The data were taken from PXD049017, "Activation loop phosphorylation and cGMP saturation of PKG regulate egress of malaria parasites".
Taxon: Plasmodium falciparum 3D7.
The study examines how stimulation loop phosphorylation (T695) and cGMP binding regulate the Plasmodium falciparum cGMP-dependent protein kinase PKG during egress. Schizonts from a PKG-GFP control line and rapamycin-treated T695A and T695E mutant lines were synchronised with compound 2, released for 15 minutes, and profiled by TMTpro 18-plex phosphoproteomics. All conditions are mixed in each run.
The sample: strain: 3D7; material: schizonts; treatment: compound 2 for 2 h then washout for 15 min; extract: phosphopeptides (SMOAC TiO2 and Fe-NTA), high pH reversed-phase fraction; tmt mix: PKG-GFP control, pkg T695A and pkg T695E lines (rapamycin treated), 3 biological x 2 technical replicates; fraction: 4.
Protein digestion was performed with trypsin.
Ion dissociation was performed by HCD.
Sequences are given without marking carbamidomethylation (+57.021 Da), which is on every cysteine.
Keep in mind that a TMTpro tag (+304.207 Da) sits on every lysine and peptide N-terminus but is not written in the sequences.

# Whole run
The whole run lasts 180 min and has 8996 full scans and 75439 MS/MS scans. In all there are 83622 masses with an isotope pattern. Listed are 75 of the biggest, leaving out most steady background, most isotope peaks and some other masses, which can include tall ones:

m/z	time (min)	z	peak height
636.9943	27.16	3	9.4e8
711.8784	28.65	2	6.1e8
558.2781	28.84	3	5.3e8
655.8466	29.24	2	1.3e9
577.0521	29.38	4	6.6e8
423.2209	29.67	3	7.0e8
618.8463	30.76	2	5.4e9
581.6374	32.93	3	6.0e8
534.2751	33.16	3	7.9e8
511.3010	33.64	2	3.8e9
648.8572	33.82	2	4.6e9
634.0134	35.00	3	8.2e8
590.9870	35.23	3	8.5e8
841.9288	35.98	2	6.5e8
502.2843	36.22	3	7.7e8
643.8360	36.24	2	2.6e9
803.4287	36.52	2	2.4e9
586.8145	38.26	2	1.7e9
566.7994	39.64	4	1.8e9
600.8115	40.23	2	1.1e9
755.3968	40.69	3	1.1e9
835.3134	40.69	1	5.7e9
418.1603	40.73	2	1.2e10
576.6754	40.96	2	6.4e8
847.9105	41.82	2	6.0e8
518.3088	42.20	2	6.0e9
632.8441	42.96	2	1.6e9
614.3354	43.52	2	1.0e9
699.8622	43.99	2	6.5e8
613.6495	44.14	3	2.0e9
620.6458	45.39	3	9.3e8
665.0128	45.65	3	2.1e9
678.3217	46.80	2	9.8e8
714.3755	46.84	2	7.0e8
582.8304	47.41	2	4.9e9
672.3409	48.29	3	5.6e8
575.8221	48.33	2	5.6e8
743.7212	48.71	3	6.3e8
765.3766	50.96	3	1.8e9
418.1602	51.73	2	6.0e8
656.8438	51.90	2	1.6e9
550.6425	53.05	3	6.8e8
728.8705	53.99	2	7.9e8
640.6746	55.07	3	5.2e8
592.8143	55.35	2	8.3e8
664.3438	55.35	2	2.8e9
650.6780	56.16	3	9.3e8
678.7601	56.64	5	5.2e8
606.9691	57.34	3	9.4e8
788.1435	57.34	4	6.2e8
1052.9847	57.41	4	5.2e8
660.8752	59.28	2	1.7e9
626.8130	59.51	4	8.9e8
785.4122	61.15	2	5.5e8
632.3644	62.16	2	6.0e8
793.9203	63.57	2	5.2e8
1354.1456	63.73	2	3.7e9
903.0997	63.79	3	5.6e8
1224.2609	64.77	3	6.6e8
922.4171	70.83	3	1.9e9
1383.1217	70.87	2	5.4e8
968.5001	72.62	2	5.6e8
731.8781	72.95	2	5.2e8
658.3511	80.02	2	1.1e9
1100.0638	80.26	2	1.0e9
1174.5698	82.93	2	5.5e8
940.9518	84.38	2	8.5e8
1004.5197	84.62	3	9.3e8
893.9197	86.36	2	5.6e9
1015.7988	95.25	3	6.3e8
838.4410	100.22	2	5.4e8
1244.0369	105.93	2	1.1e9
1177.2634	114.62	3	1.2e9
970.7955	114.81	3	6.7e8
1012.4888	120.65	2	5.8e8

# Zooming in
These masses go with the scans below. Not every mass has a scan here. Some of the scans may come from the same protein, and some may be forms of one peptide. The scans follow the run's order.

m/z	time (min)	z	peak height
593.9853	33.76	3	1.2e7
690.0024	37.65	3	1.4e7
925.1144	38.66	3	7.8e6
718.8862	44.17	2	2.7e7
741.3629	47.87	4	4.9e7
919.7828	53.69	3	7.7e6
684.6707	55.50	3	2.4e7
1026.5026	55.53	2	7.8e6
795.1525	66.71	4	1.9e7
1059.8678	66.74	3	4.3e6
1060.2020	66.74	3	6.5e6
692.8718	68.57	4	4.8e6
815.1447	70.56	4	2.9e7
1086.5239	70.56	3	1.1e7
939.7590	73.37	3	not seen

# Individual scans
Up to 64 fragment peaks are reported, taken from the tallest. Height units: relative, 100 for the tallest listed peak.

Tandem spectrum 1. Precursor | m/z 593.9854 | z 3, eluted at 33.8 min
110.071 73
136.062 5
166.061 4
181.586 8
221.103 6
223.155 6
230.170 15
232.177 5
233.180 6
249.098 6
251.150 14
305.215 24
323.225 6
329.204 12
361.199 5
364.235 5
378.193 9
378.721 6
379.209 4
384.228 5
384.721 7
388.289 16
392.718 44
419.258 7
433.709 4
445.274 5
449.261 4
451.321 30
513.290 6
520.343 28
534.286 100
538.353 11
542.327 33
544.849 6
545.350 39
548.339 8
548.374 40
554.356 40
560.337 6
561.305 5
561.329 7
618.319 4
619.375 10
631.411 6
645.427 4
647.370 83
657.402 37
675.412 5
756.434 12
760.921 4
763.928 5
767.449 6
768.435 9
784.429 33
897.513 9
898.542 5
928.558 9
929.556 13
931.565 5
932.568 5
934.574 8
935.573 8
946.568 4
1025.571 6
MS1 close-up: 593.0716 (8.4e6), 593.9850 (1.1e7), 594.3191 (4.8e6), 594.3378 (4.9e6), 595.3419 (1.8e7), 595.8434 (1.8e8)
Ranked matches:
* NDIHIQHS(+79.97)K: 99%
Source protein: GTPase-activating protein, putative (PF3D7_0907200, Q8I379)
Annotated peaks:
y1	451.321
y2	618.319
y3^2+	378.193
b1	419.258
b2	534.286
b3	647.370
b4	784.429
b4^2+	392.718
b5	897.513
b5^2+	449.261
b6	1025.571
b6^2+	513.290
y2-H3PO4	520.343
y3-H3PO4	657.402
y3-H3PO4^2+	329.204
y4-NH3^2+	433.709
y5-H3PO4	898.542
a3	619.375
a4	756.434
prec-H3PO4^3+	561.329
IH-CO internal	223.155
IH internal	251.150
IHI internal	364.235
HIQ internal	379.209
Imm-H	110.071
cleaved tag	305.215

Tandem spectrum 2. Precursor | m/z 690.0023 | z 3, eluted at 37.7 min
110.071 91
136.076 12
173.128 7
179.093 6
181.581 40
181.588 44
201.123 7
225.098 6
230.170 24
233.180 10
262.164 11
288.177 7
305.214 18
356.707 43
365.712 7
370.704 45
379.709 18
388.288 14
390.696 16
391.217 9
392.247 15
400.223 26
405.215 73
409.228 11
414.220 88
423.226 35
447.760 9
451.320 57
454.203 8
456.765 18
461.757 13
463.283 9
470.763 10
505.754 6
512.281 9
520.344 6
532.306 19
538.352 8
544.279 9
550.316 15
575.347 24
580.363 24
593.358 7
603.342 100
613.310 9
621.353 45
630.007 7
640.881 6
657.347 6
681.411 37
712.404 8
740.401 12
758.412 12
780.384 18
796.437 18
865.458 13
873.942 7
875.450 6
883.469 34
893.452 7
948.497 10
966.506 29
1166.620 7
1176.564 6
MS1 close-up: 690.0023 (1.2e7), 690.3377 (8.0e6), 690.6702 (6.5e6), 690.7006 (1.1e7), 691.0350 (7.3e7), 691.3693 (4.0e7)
Ranked matches:
* SASAHS(+79.97)IM(+15.99)SDTEK: 99%
Source protein: Exported lipase 2 (PF3D7_1001600, Q8IK20)
Annotated peaks:
y1	451.320
y2	580.363
y3	681.411
y4	796.437
y5	883.469
b1	392.247
b2	463.283
b3	550.316
b4	621.353
b5	758.412
b5^2+	379.709
y5-H2O	865.458
y6-CH4SO	966.506
b3-H2O	532.306
b4-H2O	603.342
b5-H2O	740.401
b5-H2O^2+	370.704
b6-H3PO4^2+	414.220
b6-H2O^2+	454.203
b7-H3PO4^2+	470.763
b8-H3PO4^2+	544.279
a4	593.358
prec-H3PO4^3+	657.347
Imm-H	110.071
cleaved tag	305.214

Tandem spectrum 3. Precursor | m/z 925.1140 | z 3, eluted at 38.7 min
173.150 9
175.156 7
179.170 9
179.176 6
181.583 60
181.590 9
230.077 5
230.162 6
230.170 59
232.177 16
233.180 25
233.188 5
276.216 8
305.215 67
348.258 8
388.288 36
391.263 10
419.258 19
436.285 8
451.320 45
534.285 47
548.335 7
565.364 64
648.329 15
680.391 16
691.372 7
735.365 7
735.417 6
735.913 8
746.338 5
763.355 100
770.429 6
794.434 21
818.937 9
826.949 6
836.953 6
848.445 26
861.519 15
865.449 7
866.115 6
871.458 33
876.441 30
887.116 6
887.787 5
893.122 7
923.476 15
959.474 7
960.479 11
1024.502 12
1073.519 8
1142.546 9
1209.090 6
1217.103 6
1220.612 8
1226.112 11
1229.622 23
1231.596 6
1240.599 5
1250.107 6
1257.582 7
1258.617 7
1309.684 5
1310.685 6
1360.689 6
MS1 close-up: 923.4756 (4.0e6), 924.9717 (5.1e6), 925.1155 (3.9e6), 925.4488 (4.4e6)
Ranked matches:
* NDNDIM(+15.99)NS(+79.97)NKENDNK: 99%
Source protein: GTPase-activating protein, putative (PF3D7_0907200, Q8I379)
Annotated peaks:
y1	451.320
y2	565.364
y3	680.391
y4	794.434
y5	923.476
y7^2+	735.417
b1	419.258
b2	534.285
b3	648.329
b4	763.355
b5	876.441
y2-NH3	548.335
y9-H3PO4^2+	826.949
b6-CH4SO	959.474
b7-CH4SO	1073.519
a1	391.263
a4	735.365
a5	848.445
cleaved tag	305.215
y7^2+ M+1	735.913

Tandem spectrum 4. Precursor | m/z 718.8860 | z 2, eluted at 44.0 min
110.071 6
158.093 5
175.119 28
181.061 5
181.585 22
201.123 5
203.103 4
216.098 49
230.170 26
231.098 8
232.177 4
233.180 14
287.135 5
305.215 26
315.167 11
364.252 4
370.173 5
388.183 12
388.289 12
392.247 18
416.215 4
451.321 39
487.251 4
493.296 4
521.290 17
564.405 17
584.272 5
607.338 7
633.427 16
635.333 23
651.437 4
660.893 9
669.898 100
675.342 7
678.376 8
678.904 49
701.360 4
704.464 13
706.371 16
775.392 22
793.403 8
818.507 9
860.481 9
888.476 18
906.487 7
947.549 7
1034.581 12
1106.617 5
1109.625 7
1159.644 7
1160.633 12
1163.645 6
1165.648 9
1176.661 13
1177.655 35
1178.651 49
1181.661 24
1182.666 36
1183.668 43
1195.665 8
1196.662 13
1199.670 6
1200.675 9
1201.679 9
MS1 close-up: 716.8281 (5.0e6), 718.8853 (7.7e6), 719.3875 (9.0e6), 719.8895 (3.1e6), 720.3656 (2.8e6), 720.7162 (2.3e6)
Ranked matches:
* SENAS(+79.97)LK: 99%
Source protein: Exported lipase 2 (PF3D7_1001600, Q8IK20)
Annotated peaks:
y1	451.321
y2	564.405
b1	392.247
b2	521.290
b3	635.333
b4	706.371
y3-H3PO4	633.427
y4-H3PO4	704.464
y5-H3PO4	818.507
y6-H3PO4	947.549
b5-H3PO4	775.392
b6-H3PO4	888.476
a1	364.252
a2	493.296
a3	607.338
a4	678.376
prec-H3PO4^2+	669.898
cleaved tag	305.215

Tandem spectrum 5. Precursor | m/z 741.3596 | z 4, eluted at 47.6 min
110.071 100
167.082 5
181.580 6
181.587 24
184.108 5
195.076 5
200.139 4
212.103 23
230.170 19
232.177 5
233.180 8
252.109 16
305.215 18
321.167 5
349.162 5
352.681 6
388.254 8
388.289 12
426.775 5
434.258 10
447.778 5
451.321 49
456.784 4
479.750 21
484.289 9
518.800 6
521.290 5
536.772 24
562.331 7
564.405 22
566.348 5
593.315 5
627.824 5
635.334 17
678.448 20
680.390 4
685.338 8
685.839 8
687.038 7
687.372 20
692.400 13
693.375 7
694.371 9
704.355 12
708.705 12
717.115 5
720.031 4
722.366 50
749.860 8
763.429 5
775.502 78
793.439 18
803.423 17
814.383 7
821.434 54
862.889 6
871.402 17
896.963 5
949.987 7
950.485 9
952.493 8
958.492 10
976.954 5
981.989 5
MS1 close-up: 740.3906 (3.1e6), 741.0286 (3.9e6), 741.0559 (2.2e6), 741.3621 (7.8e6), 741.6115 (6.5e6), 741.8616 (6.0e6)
Ranked matches:
* ESNSVHNIS(+79.97)DEENPNHPNLK: 99%
Source protein: GTPase-activating protein, putative (PF3D7_0907200, Q8I379)
Annotated peaks:
y1	451.321
y2	564.405
y3	678.448
y4	775.502
y4^2+	388.254
y5^2+	456.784
y7^2+	562.331
b1	434.258
b2	521.290
b3	635.334
b4	722.366
b5	821.434
b6	958.492
b6^2+	479.750
b7^2+	536.772
b8^2+	593.315
y13-H3PO4^2+	896.963
b4-H2O	704.355
b5-H2O	803.423
b9-H3PO4^2+	627.824
b10-H3PO4^2+	685.338
b11-H3PO4^2+	749.860
b12-H3PO4^2+	814.383
b13-H3PO4^2+	871.402
b15-H3PO4^2+	976.954
a4	694.371
a5	793.439
NP-CO internal	184.108
NP internal	212.103
HN internal	252.109
PNH internal	349.162
Imm-H	110.071
cleaved tag	305.215
b10-H3PO4^2+ M+1	685.839

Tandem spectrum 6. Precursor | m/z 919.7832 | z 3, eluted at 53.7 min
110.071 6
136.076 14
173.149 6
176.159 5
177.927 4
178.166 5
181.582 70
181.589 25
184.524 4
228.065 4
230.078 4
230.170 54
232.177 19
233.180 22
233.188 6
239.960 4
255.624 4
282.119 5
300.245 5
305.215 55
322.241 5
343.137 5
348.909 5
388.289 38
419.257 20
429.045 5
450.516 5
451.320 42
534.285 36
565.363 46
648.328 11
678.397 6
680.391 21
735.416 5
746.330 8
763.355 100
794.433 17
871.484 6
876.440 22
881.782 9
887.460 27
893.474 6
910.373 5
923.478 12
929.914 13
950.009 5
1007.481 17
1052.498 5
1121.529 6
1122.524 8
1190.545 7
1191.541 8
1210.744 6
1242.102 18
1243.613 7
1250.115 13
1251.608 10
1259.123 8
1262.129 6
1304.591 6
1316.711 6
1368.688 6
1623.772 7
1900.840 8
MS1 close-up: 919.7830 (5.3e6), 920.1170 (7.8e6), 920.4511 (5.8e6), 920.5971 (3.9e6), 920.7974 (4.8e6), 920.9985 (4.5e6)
Relative to scan 3, this peptide measures about 15.99 Da lighter. Recurring here: that scan's b4, b5, y1, y2, y3, y4, y5 and y7^2+.
Ranked matches:
* NDNDIMNS(+79.97)NKENDNK: 99%
Source protein: GTPase-activating protein, putative (PF3D7_0907200, Q8I379)
Annotated peaks:
y1	451.320
y2	565.363
y3	680.391
y4	794.433
y5	923.478
y6^2+	678.397
y7^2+	735.416
b1	419.257
b2	534.285
b3	648.328
b4	763.355
b5	876.440
b6	1007.481
b7	1121.529
b4-NH3	746.330
b8-H3PO4	1190.545
b9-H3PO4	1304.591
DN internal	230.078
cleaved tag	305.215
b7 M+1	1122.524
b8-H3PO4 M+1	1191.541

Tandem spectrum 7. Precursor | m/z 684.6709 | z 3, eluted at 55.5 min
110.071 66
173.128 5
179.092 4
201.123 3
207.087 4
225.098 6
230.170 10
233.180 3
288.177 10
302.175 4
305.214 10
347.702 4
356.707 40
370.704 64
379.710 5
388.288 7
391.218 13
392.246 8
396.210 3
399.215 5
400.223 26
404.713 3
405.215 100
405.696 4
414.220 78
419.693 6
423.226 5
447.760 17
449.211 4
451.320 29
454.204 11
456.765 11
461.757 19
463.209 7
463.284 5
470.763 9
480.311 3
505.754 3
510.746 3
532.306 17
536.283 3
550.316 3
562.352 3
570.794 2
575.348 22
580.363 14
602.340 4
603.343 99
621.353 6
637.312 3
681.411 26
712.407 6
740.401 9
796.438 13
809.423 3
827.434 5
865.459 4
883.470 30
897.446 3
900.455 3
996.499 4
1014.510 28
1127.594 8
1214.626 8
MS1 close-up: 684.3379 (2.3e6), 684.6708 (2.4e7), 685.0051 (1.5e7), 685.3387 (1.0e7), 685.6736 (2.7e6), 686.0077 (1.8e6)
Against scan 2, the neutral mass is about 15.99 Da lighter. The peaks in common include scan 2's b1, b2, y1, y2, y3, y4 and y5.
Ranked matches:
* SAS(+79.97)AHSIMSDTEK: 95%
Source protein: Exported lipase 2 (PF3D7_1001600, Q8IK20)
Annotated peaks:
y1	451.320
y2	580.363
y3	681.411
y4	796.438
y5	883.470
y6	1014.510
y7	1127.594
y8	1214.626
b1	392.246
b2	463.284
b5^2+	419.693
b6^2+	463.209
y2-H2O	562.352
y5-H2O	865.459
y6-H2O	996.499
b3-H3PO4	532.306
b4-H3PO4	603.343
b5-H3PO4	740.401
b5-H3PO4^2+	370.704
b6-H3PO4	827.434
b6-H3PO4^2+	414.220
b6-H2O^2+	454.204
b7-H3PO4^2+	470.763
b7-H2O^2+	510.746
b8-H3PO4^2+	536.283
b10-H3PO4^2+	637.312
SI-CO internal	173.128
SI internal	201.123
HS-H2O internal	207.087
HS internal	225.098
Imm-H	110.071
cleaved tag	305.214

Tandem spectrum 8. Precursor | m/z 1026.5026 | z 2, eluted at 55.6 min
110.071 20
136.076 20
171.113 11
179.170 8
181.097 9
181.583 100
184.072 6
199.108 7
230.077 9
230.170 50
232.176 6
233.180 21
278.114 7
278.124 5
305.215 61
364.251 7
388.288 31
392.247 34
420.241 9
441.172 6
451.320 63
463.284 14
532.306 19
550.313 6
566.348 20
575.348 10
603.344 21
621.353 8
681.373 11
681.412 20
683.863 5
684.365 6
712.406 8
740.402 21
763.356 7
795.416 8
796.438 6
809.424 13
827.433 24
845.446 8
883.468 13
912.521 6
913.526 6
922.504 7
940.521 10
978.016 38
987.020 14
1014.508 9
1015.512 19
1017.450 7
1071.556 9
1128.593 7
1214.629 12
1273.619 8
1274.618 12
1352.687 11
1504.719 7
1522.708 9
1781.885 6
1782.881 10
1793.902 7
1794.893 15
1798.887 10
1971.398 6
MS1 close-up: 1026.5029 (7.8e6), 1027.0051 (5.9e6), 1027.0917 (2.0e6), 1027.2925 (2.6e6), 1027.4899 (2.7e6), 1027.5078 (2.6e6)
The same neutral mass as scan 7, at another charge and at about the same time. The peaks in common include that scan's b1, b2, y1, y3, y4, y5, y6 and y8.
Ranked matches:
* SAS(+79.97)AHSIMSDTEK: 65%
* SASAHS(+79.97)IMSDTEK: 30%
These differ only in where the modification sits.
Source protein: Exported lipase 2 (PF3D7_1001600, Q8IK20)
Annotated peaks (best match):
y1	451.320
y3	681.412
y4	796.438
y5	883.468
y6	1014.508
y8	1214.629
b1	392.247
b2	463.284
b3-H3PO4	532.306
b4-H3PO4	603.344
b5-H3PO4	740.402
b6-H3PO4	827.433
b7-H3PO4	940.521
b8-H3PO4	1071.556
b10-H3PO4	1273.619
a1	364.251
Imm-H	110.071
cleaved tag	305.215
b10-H3PO4 M+1	1274.618

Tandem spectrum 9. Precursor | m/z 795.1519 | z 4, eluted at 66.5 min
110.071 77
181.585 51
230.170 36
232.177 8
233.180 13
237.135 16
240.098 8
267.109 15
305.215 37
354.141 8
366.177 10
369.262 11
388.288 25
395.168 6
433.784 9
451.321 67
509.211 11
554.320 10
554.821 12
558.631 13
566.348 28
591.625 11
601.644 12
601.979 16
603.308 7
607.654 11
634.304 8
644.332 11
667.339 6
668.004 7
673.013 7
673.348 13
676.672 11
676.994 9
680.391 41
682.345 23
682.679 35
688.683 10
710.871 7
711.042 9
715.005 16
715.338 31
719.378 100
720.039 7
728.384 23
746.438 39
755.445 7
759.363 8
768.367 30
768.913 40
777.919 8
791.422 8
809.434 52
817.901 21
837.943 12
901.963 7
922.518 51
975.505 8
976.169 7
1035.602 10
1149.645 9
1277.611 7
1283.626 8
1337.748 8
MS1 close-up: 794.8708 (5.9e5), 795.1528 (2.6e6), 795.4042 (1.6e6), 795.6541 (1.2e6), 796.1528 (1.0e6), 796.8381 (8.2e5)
Ranked matches:
* KEGS(+79.97)DNTDVHEQNILENDK: 99%
Source protein: GTPase-activating protein, putative (PF3D7_0907200, Q8I379)
Annotated peaks:
y1	451.321
y2	566.348
y3	680.391
y4	809.434
y5	922.518
y6	1035.602
y7	1149.645
b1^2+	369.262
b2^2+	433.784
b5^2+	603.308
b8^2+	768.367
b9^2+	817.901
b11^3+	634.304
b12^3+	676.994
b13^3+	715.005
y4-H2O	791.422
b5-H3PO4^2+	554.320
b8-H3PO4^2+	719.378
b8-H2O^2+	759.363
b9-H3PO4^2+	768.913
b11-H3PO4^2+	901.963
VH internal	237.135
HE internal	267.109
VHE internal	366.177
HEQ internal	395.168
HEQN internal	509.211
Imm-H	110.071
cleaved tag	305.215
b5-H3PO4^2+ M+1	554.821
b13^3+ M+1	715.338

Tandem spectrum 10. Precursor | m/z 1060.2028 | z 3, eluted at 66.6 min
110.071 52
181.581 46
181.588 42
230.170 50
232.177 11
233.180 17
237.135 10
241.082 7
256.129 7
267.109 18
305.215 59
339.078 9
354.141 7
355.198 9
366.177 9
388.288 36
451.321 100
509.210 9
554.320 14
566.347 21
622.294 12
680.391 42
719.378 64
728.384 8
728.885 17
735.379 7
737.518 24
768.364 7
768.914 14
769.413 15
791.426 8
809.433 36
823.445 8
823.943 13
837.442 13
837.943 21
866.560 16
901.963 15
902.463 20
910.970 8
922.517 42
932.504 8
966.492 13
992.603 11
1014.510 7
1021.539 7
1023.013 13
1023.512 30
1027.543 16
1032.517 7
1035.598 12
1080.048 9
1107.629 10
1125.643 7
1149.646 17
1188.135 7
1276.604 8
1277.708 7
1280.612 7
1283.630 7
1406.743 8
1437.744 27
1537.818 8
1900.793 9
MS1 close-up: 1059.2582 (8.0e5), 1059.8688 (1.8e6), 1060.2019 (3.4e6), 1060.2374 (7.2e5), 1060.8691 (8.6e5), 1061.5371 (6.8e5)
Ranked matches:
* KEGS(+79.97)DNTDVHEQNILENDK as its M+1 isotope: 95%
* KEGSDNT(+79.97)DVHEQNILENDK as its M+1 isotope: 5%
These differ only in where the modification sits.
Source protein: GTPase-activating protein, putative (PF3D7_0907200, Q8I379)
Annotated peaks (best match):
y1	451.321
y2	566.347
y3	680.391
y4	809.433
y5	922.517
y6	1035.598
y7	1149.646
y8	1277.708
y9	1406.743
b1	737.518
b2	866.560
b8^2+	768.364
y4-H2O	791.426
b4-H3PO4	992.603
b5-H3PO4	1107.629
b5-H3PO4^2+	554.320
b8-H3PO4	1437.744
b8-H3PO4^2+	719.378
b9-H3PO4^2+	768.914
b10-H3PO4^2+	837.442
b11-H3PO4^2+	901.963
b13-H3PO4^2+	1023.013
VH internal	237.135
HE internal	267.109
VHE internal	366.177
HEQN internal	509.210
Imm-H	110.071
cleaved tag	305.215
b9-H3PO4^2+ M+1	769.413
b10-H3PO4^2+ M+1	837.943
b11-H3PO4^2+ M+1	902.463
b13-H3PO4^2+ M+1	1023.512

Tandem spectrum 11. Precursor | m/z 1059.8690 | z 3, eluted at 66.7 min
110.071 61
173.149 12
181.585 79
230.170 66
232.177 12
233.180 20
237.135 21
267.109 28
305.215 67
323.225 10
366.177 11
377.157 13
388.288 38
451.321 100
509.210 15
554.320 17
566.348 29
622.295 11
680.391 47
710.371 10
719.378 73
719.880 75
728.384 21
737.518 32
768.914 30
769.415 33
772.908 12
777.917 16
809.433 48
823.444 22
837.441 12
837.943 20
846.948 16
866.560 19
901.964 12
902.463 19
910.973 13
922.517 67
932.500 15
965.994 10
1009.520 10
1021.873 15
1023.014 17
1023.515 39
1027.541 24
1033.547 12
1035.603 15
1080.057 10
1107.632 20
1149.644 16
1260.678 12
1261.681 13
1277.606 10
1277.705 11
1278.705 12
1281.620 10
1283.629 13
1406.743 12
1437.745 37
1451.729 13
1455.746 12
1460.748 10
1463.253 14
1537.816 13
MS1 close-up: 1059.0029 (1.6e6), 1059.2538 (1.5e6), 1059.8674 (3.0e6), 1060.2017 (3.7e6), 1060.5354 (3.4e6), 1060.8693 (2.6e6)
Same neutral mass as scan 9, in a different charge state and at about the same time. Recurring here: scan 9's y1, y2, y3, y4, y5, y6 and y7.
Ranked matches:
* KEGS(+79.97)DNTDVHEQNILENDK: 98%
Source protein: GTPase-activating protein, putative (PF3D7_0907200, Q8I379)
Annotated peaks:
y1	451.321
y2	566.348
y3	680.391
y4	809.433
y5	922.517
y6	1035.603
y7	1149.644
y8	1277.705
y9	1406.743
b1	737.518
b2	866.560
y8-NH3	1260.678
b5-H3PO4	1107.632
b5-H3PO4^2+	554.320
b8-H3PO4	1437.745
b8-H3PO4^2+	719.378
b9-H3PO4^2+	768.914
b10-H3PO4^2+	837.441
b11-H3PO4^2+	901.964
b12-H3PO4^2+	965.994
b13-H3PO4^2+	1023.014
VH internal	237.135
HE internal	267.109
VHE internal	366.177
HEQN internal	509.210
Imm-H	110.071
cleaved tag	305.215
b8-H3PO4^2+ M+1	719.880
b9-H3PO4^2+ M+1	769.415
b10-H3PO4^2+ M+1	837.943
b11-H3PO4^2+ M+1	902.463
b13-H3PO4^2+ M+1	1023.515
y8-NH3 M+1	1261.681
y8 M+1	1278.705

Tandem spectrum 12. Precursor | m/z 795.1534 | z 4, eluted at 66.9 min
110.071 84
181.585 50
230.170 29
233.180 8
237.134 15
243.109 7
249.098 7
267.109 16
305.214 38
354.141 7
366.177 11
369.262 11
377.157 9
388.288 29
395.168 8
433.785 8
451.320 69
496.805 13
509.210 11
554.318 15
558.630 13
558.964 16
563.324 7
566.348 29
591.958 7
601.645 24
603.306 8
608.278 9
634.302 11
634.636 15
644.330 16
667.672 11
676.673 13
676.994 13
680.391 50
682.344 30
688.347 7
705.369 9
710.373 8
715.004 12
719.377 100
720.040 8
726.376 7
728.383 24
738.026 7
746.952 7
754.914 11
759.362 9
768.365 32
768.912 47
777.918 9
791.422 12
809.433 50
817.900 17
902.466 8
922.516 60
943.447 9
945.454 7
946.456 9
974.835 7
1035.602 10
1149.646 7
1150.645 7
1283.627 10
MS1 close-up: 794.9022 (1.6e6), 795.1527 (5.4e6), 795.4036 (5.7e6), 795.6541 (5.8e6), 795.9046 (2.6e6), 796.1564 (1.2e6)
The same neutral mass as scan 11, at another charge and at about the same time. Recurring here: that scan's y1, y2, y3, y4, y5, y6 and y7.
Ranked matches:
* KEGS(+79.97)DNTDVHEQNILENDK: 99%
Source protein: GTPase-activating protein, putative (PF3D7_0907200, Q8I379)
Annotated peaks:
y1	451.320
y2	566.348
y3	680.391
y4	809.433
y5	922.516
y6	1035.602
y7	1149.646
b1^2+	369.262
b2^2+	433.785
b5^2+	603.306
b8^2+	768.365
b9^2+	817.900
b11^3+	634.302
b12^3+	676.994
b13^3+	715.004
y4-H2O	791.422
b4-H3PO4^2+	496.805
b5-H3PO4^2+	554.318
b8-H3PO4^2+	719.377
b8-H2O^2+	759.362
b9-H3PO4^2+	768.912
VH internal	237.134
QN internal	243.109
HE-H2O internal	249.098
HE internal	267.109
VHE internal	366.177
HEQ-H2O internal	377.157
HEQ internal	395.168
HEQN internal	509.210
Imm-H	110.071
cleaved tag	305.214
b11^3+ M+1	634.636
y7 M+1	1150.645

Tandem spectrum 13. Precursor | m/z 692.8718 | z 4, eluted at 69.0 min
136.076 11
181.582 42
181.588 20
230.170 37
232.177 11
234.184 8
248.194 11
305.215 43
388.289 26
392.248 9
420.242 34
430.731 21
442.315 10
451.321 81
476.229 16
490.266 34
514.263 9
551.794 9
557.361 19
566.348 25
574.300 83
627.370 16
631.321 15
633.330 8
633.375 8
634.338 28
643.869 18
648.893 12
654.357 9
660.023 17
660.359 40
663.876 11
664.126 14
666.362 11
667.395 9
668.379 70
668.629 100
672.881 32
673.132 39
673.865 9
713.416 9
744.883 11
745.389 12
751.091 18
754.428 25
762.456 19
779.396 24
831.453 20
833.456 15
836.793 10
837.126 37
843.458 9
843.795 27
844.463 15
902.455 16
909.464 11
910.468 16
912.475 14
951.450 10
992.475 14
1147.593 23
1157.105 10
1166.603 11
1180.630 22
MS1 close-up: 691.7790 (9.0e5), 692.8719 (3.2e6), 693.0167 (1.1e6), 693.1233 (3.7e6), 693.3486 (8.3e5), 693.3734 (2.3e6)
Ranked matches:
* DVDRELDNINS(+79.97)TEKK: 98%
Source protein: GTPase-activating protein, putative (PF3D7_0907200, Q8I379)
Annotated peaks:
y1	451.321
y2^2+	442.315
y4^2+	557.361
y7^2+	754.428
b1	420.242
b3	634.338
b7	1147.593
b7^2+	574.300
b8^2+	631.321
b10^2+	744.883
y6-H3PO4^2+	648.893
y8-H3PO4^2+	762.456
y14-NH3^2+	1166.603
b5-NH3	902.455
b11-H3PO4^2+	779.396
a1	392.248
prec-H3PO4^4+	668.379
DREL internal	514.263
cleaved tag	305.215
prec-H3PO4^4+ M+1	668.629
b10^2+ M+1	745.389

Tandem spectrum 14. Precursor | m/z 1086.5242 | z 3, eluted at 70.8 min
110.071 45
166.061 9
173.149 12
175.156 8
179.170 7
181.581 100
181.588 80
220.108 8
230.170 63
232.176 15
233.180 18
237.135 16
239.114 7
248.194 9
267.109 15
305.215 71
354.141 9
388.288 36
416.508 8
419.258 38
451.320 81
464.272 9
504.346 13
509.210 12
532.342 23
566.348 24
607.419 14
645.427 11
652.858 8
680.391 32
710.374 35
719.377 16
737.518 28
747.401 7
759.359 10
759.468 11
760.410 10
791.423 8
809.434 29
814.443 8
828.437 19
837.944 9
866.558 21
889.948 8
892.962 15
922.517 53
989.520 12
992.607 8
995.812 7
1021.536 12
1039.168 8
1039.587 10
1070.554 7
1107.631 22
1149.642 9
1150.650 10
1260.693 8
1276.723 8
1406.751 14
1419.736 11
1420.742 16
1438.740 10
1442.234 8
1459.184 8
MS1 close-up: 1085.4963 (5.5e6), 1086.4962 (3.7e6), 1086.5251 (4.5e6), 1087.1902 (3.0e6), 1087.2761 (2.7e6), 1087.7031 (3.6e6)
Compared with scan 11, this peptide measures about 79.97 Da heavier. Recurring here: scan 11's b2, y1, y2, y3, y4, y5, y7 and y9.
Ranked matches:
* KEGS(+79.97)DNT(+79.97)DVHEQNILENDK: 99%
Source protein: GTPase-activating protein, putative (PF3D7_0907200, Q8I379)
Annotated peaks:
y1	451.320
y2	566.348
y3	680.391
y4	809.434
y5	922.517
y7	1149.642
y9	1406.751
b1	737.518
b2	866.558
y4-H2O	791.423
b4-H3PO4	992.607
b5-H3PO4	1107.631
b8-H3PO4^2+	759.359
HEQN internal	509.210
Imm-H	110.071
cleaved tag	305.215
y7 M+1	1150.650

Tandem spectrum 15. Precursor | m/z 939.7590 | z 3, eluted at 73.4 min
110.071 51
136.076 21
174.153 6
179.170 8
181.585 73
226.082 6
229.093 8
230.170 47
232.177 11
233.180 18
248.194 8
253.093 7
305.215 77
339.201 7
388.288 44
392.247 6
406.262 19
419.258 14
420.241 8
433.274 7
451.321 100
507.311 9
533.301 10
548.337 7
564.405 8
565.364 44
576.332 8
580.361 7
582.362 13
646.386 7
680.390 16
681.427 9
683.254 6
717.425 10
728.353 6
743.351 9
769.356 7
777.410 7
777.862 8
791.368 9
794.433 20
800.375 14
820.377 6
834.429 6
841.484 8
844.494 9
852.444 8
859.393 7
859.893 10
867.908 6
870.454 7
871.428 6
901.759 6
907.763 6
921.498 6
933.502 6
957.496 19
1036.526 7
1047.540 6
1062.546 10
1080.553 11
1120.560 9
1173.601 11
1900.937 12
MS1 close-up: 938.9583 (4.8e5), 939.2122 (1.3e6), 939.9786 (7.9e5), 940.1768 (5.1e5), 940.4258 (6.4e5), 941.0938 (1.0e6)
Ranked matches:
* NNIATDNS(+79.97)NDHMDM(+15.99)YVMK: 55%
* NNIATDNS(+79.97)NDHM(+15.99)DMYVMK: 40%
These differ only in where the modification sits.
Source protein: GTPase-activating protein, putative (PF3D7_0907200, Q8I379)
Annotated peaks (best match):
y1	451.321
y2	582.362
y3	681.427
y4	844.494
b1	419.258
b2	533.301
b3	646.386
b4	717.425
b6	933.502
b7	1047.540
y7-CH4SO	1173.601
Imm-H	110.071
Imm-Y	136.076
cleaved tag	305.215

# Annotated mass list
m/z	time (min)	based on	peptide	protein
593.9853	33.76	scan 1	NDIHIQHS(+79.97)K	GTPase-activating protein, putative (Q8I379)
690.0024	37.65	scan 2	SASAHS(+79.97)IM(+15.99)SDTEK	Exported lipase 2 (Q8IK20)
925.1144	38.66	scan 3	NDNDIM(+15.99)NS(+79.97)NKENDNK	GTPase-activating protein, putative (Q8I379)
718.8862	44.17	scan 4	SENAS(+79.97)LK	Exported lipase 2 (Q8IK20)
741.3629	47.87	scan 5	ESNSVHNIS(+79.97)DEENPNHPNLK	GTPase-activating protein, putative (Q8I379)
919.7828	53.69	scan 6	NDNDIMNS(+79.97)NKENDNK	GTPase-activating protein, putative (Q8I379)
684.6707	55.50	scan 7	SAS(+79.97)AHSIMSDTEK	Exported lipase 2 (Q8IK20)
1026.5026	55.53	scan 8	SAS(+79.97)AHSIMSDTEK (site uncertain)	Exported lipase 2 (Q8IK20)
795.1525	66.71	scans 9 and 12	KEGS(+79.97)DNTDVHEQNILENDK	GTPase-activating protein, putative (Q8I379)
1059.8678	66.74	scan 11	KEGS(+79.97)DNTDVHEQNILENDK	GTPase-activating protein, putative (Q8I379)
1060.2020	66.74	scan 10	KEGS(+79.97)DNTDVHEQNILENDK as its M+1 isotope (site uncertain)	GTPase-activating protein, putative (Q8I379)
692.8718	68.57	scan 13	DVDRELDNINS(+79.97)TEKK	GTPase-activating protein, putative (Q8I379)
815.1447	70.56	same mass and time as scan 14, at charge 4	KEGS(+79.97)DNT(+79.97)DVHEQNILENDK	GTPase-activating protein, putative (Q8I379)
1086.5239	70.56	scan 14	KEGS(+79.97)DNT(+79.97)DVHEQNILENDK	GTPase-activating protein, putative (Q8I379)
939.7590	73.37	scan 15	NNIATDNS(+79.97)NDHMDM(+15.99)YVMK (site uncertain)	GTPase-activating protein, putative (Q8I379)

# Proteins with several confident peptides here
- Scans 1, 3, 5, 6, 9, 10, 11, 12, 13, 14 and 15: 6 peptides of GTPase-activating protein, putative (PF3D7_0907200, Q8I379). These scans cover residues 43-61, 68-82, 751-770, 779-796, 922-930 and 1105-1119 of its 1133 residues.
- Scans 2, 4, 7 and 8: 2 peptides of Exported lipase 2 (PF3D7_1001600, Q8IK20). These scans cover residues 306-325 of its 763 residues.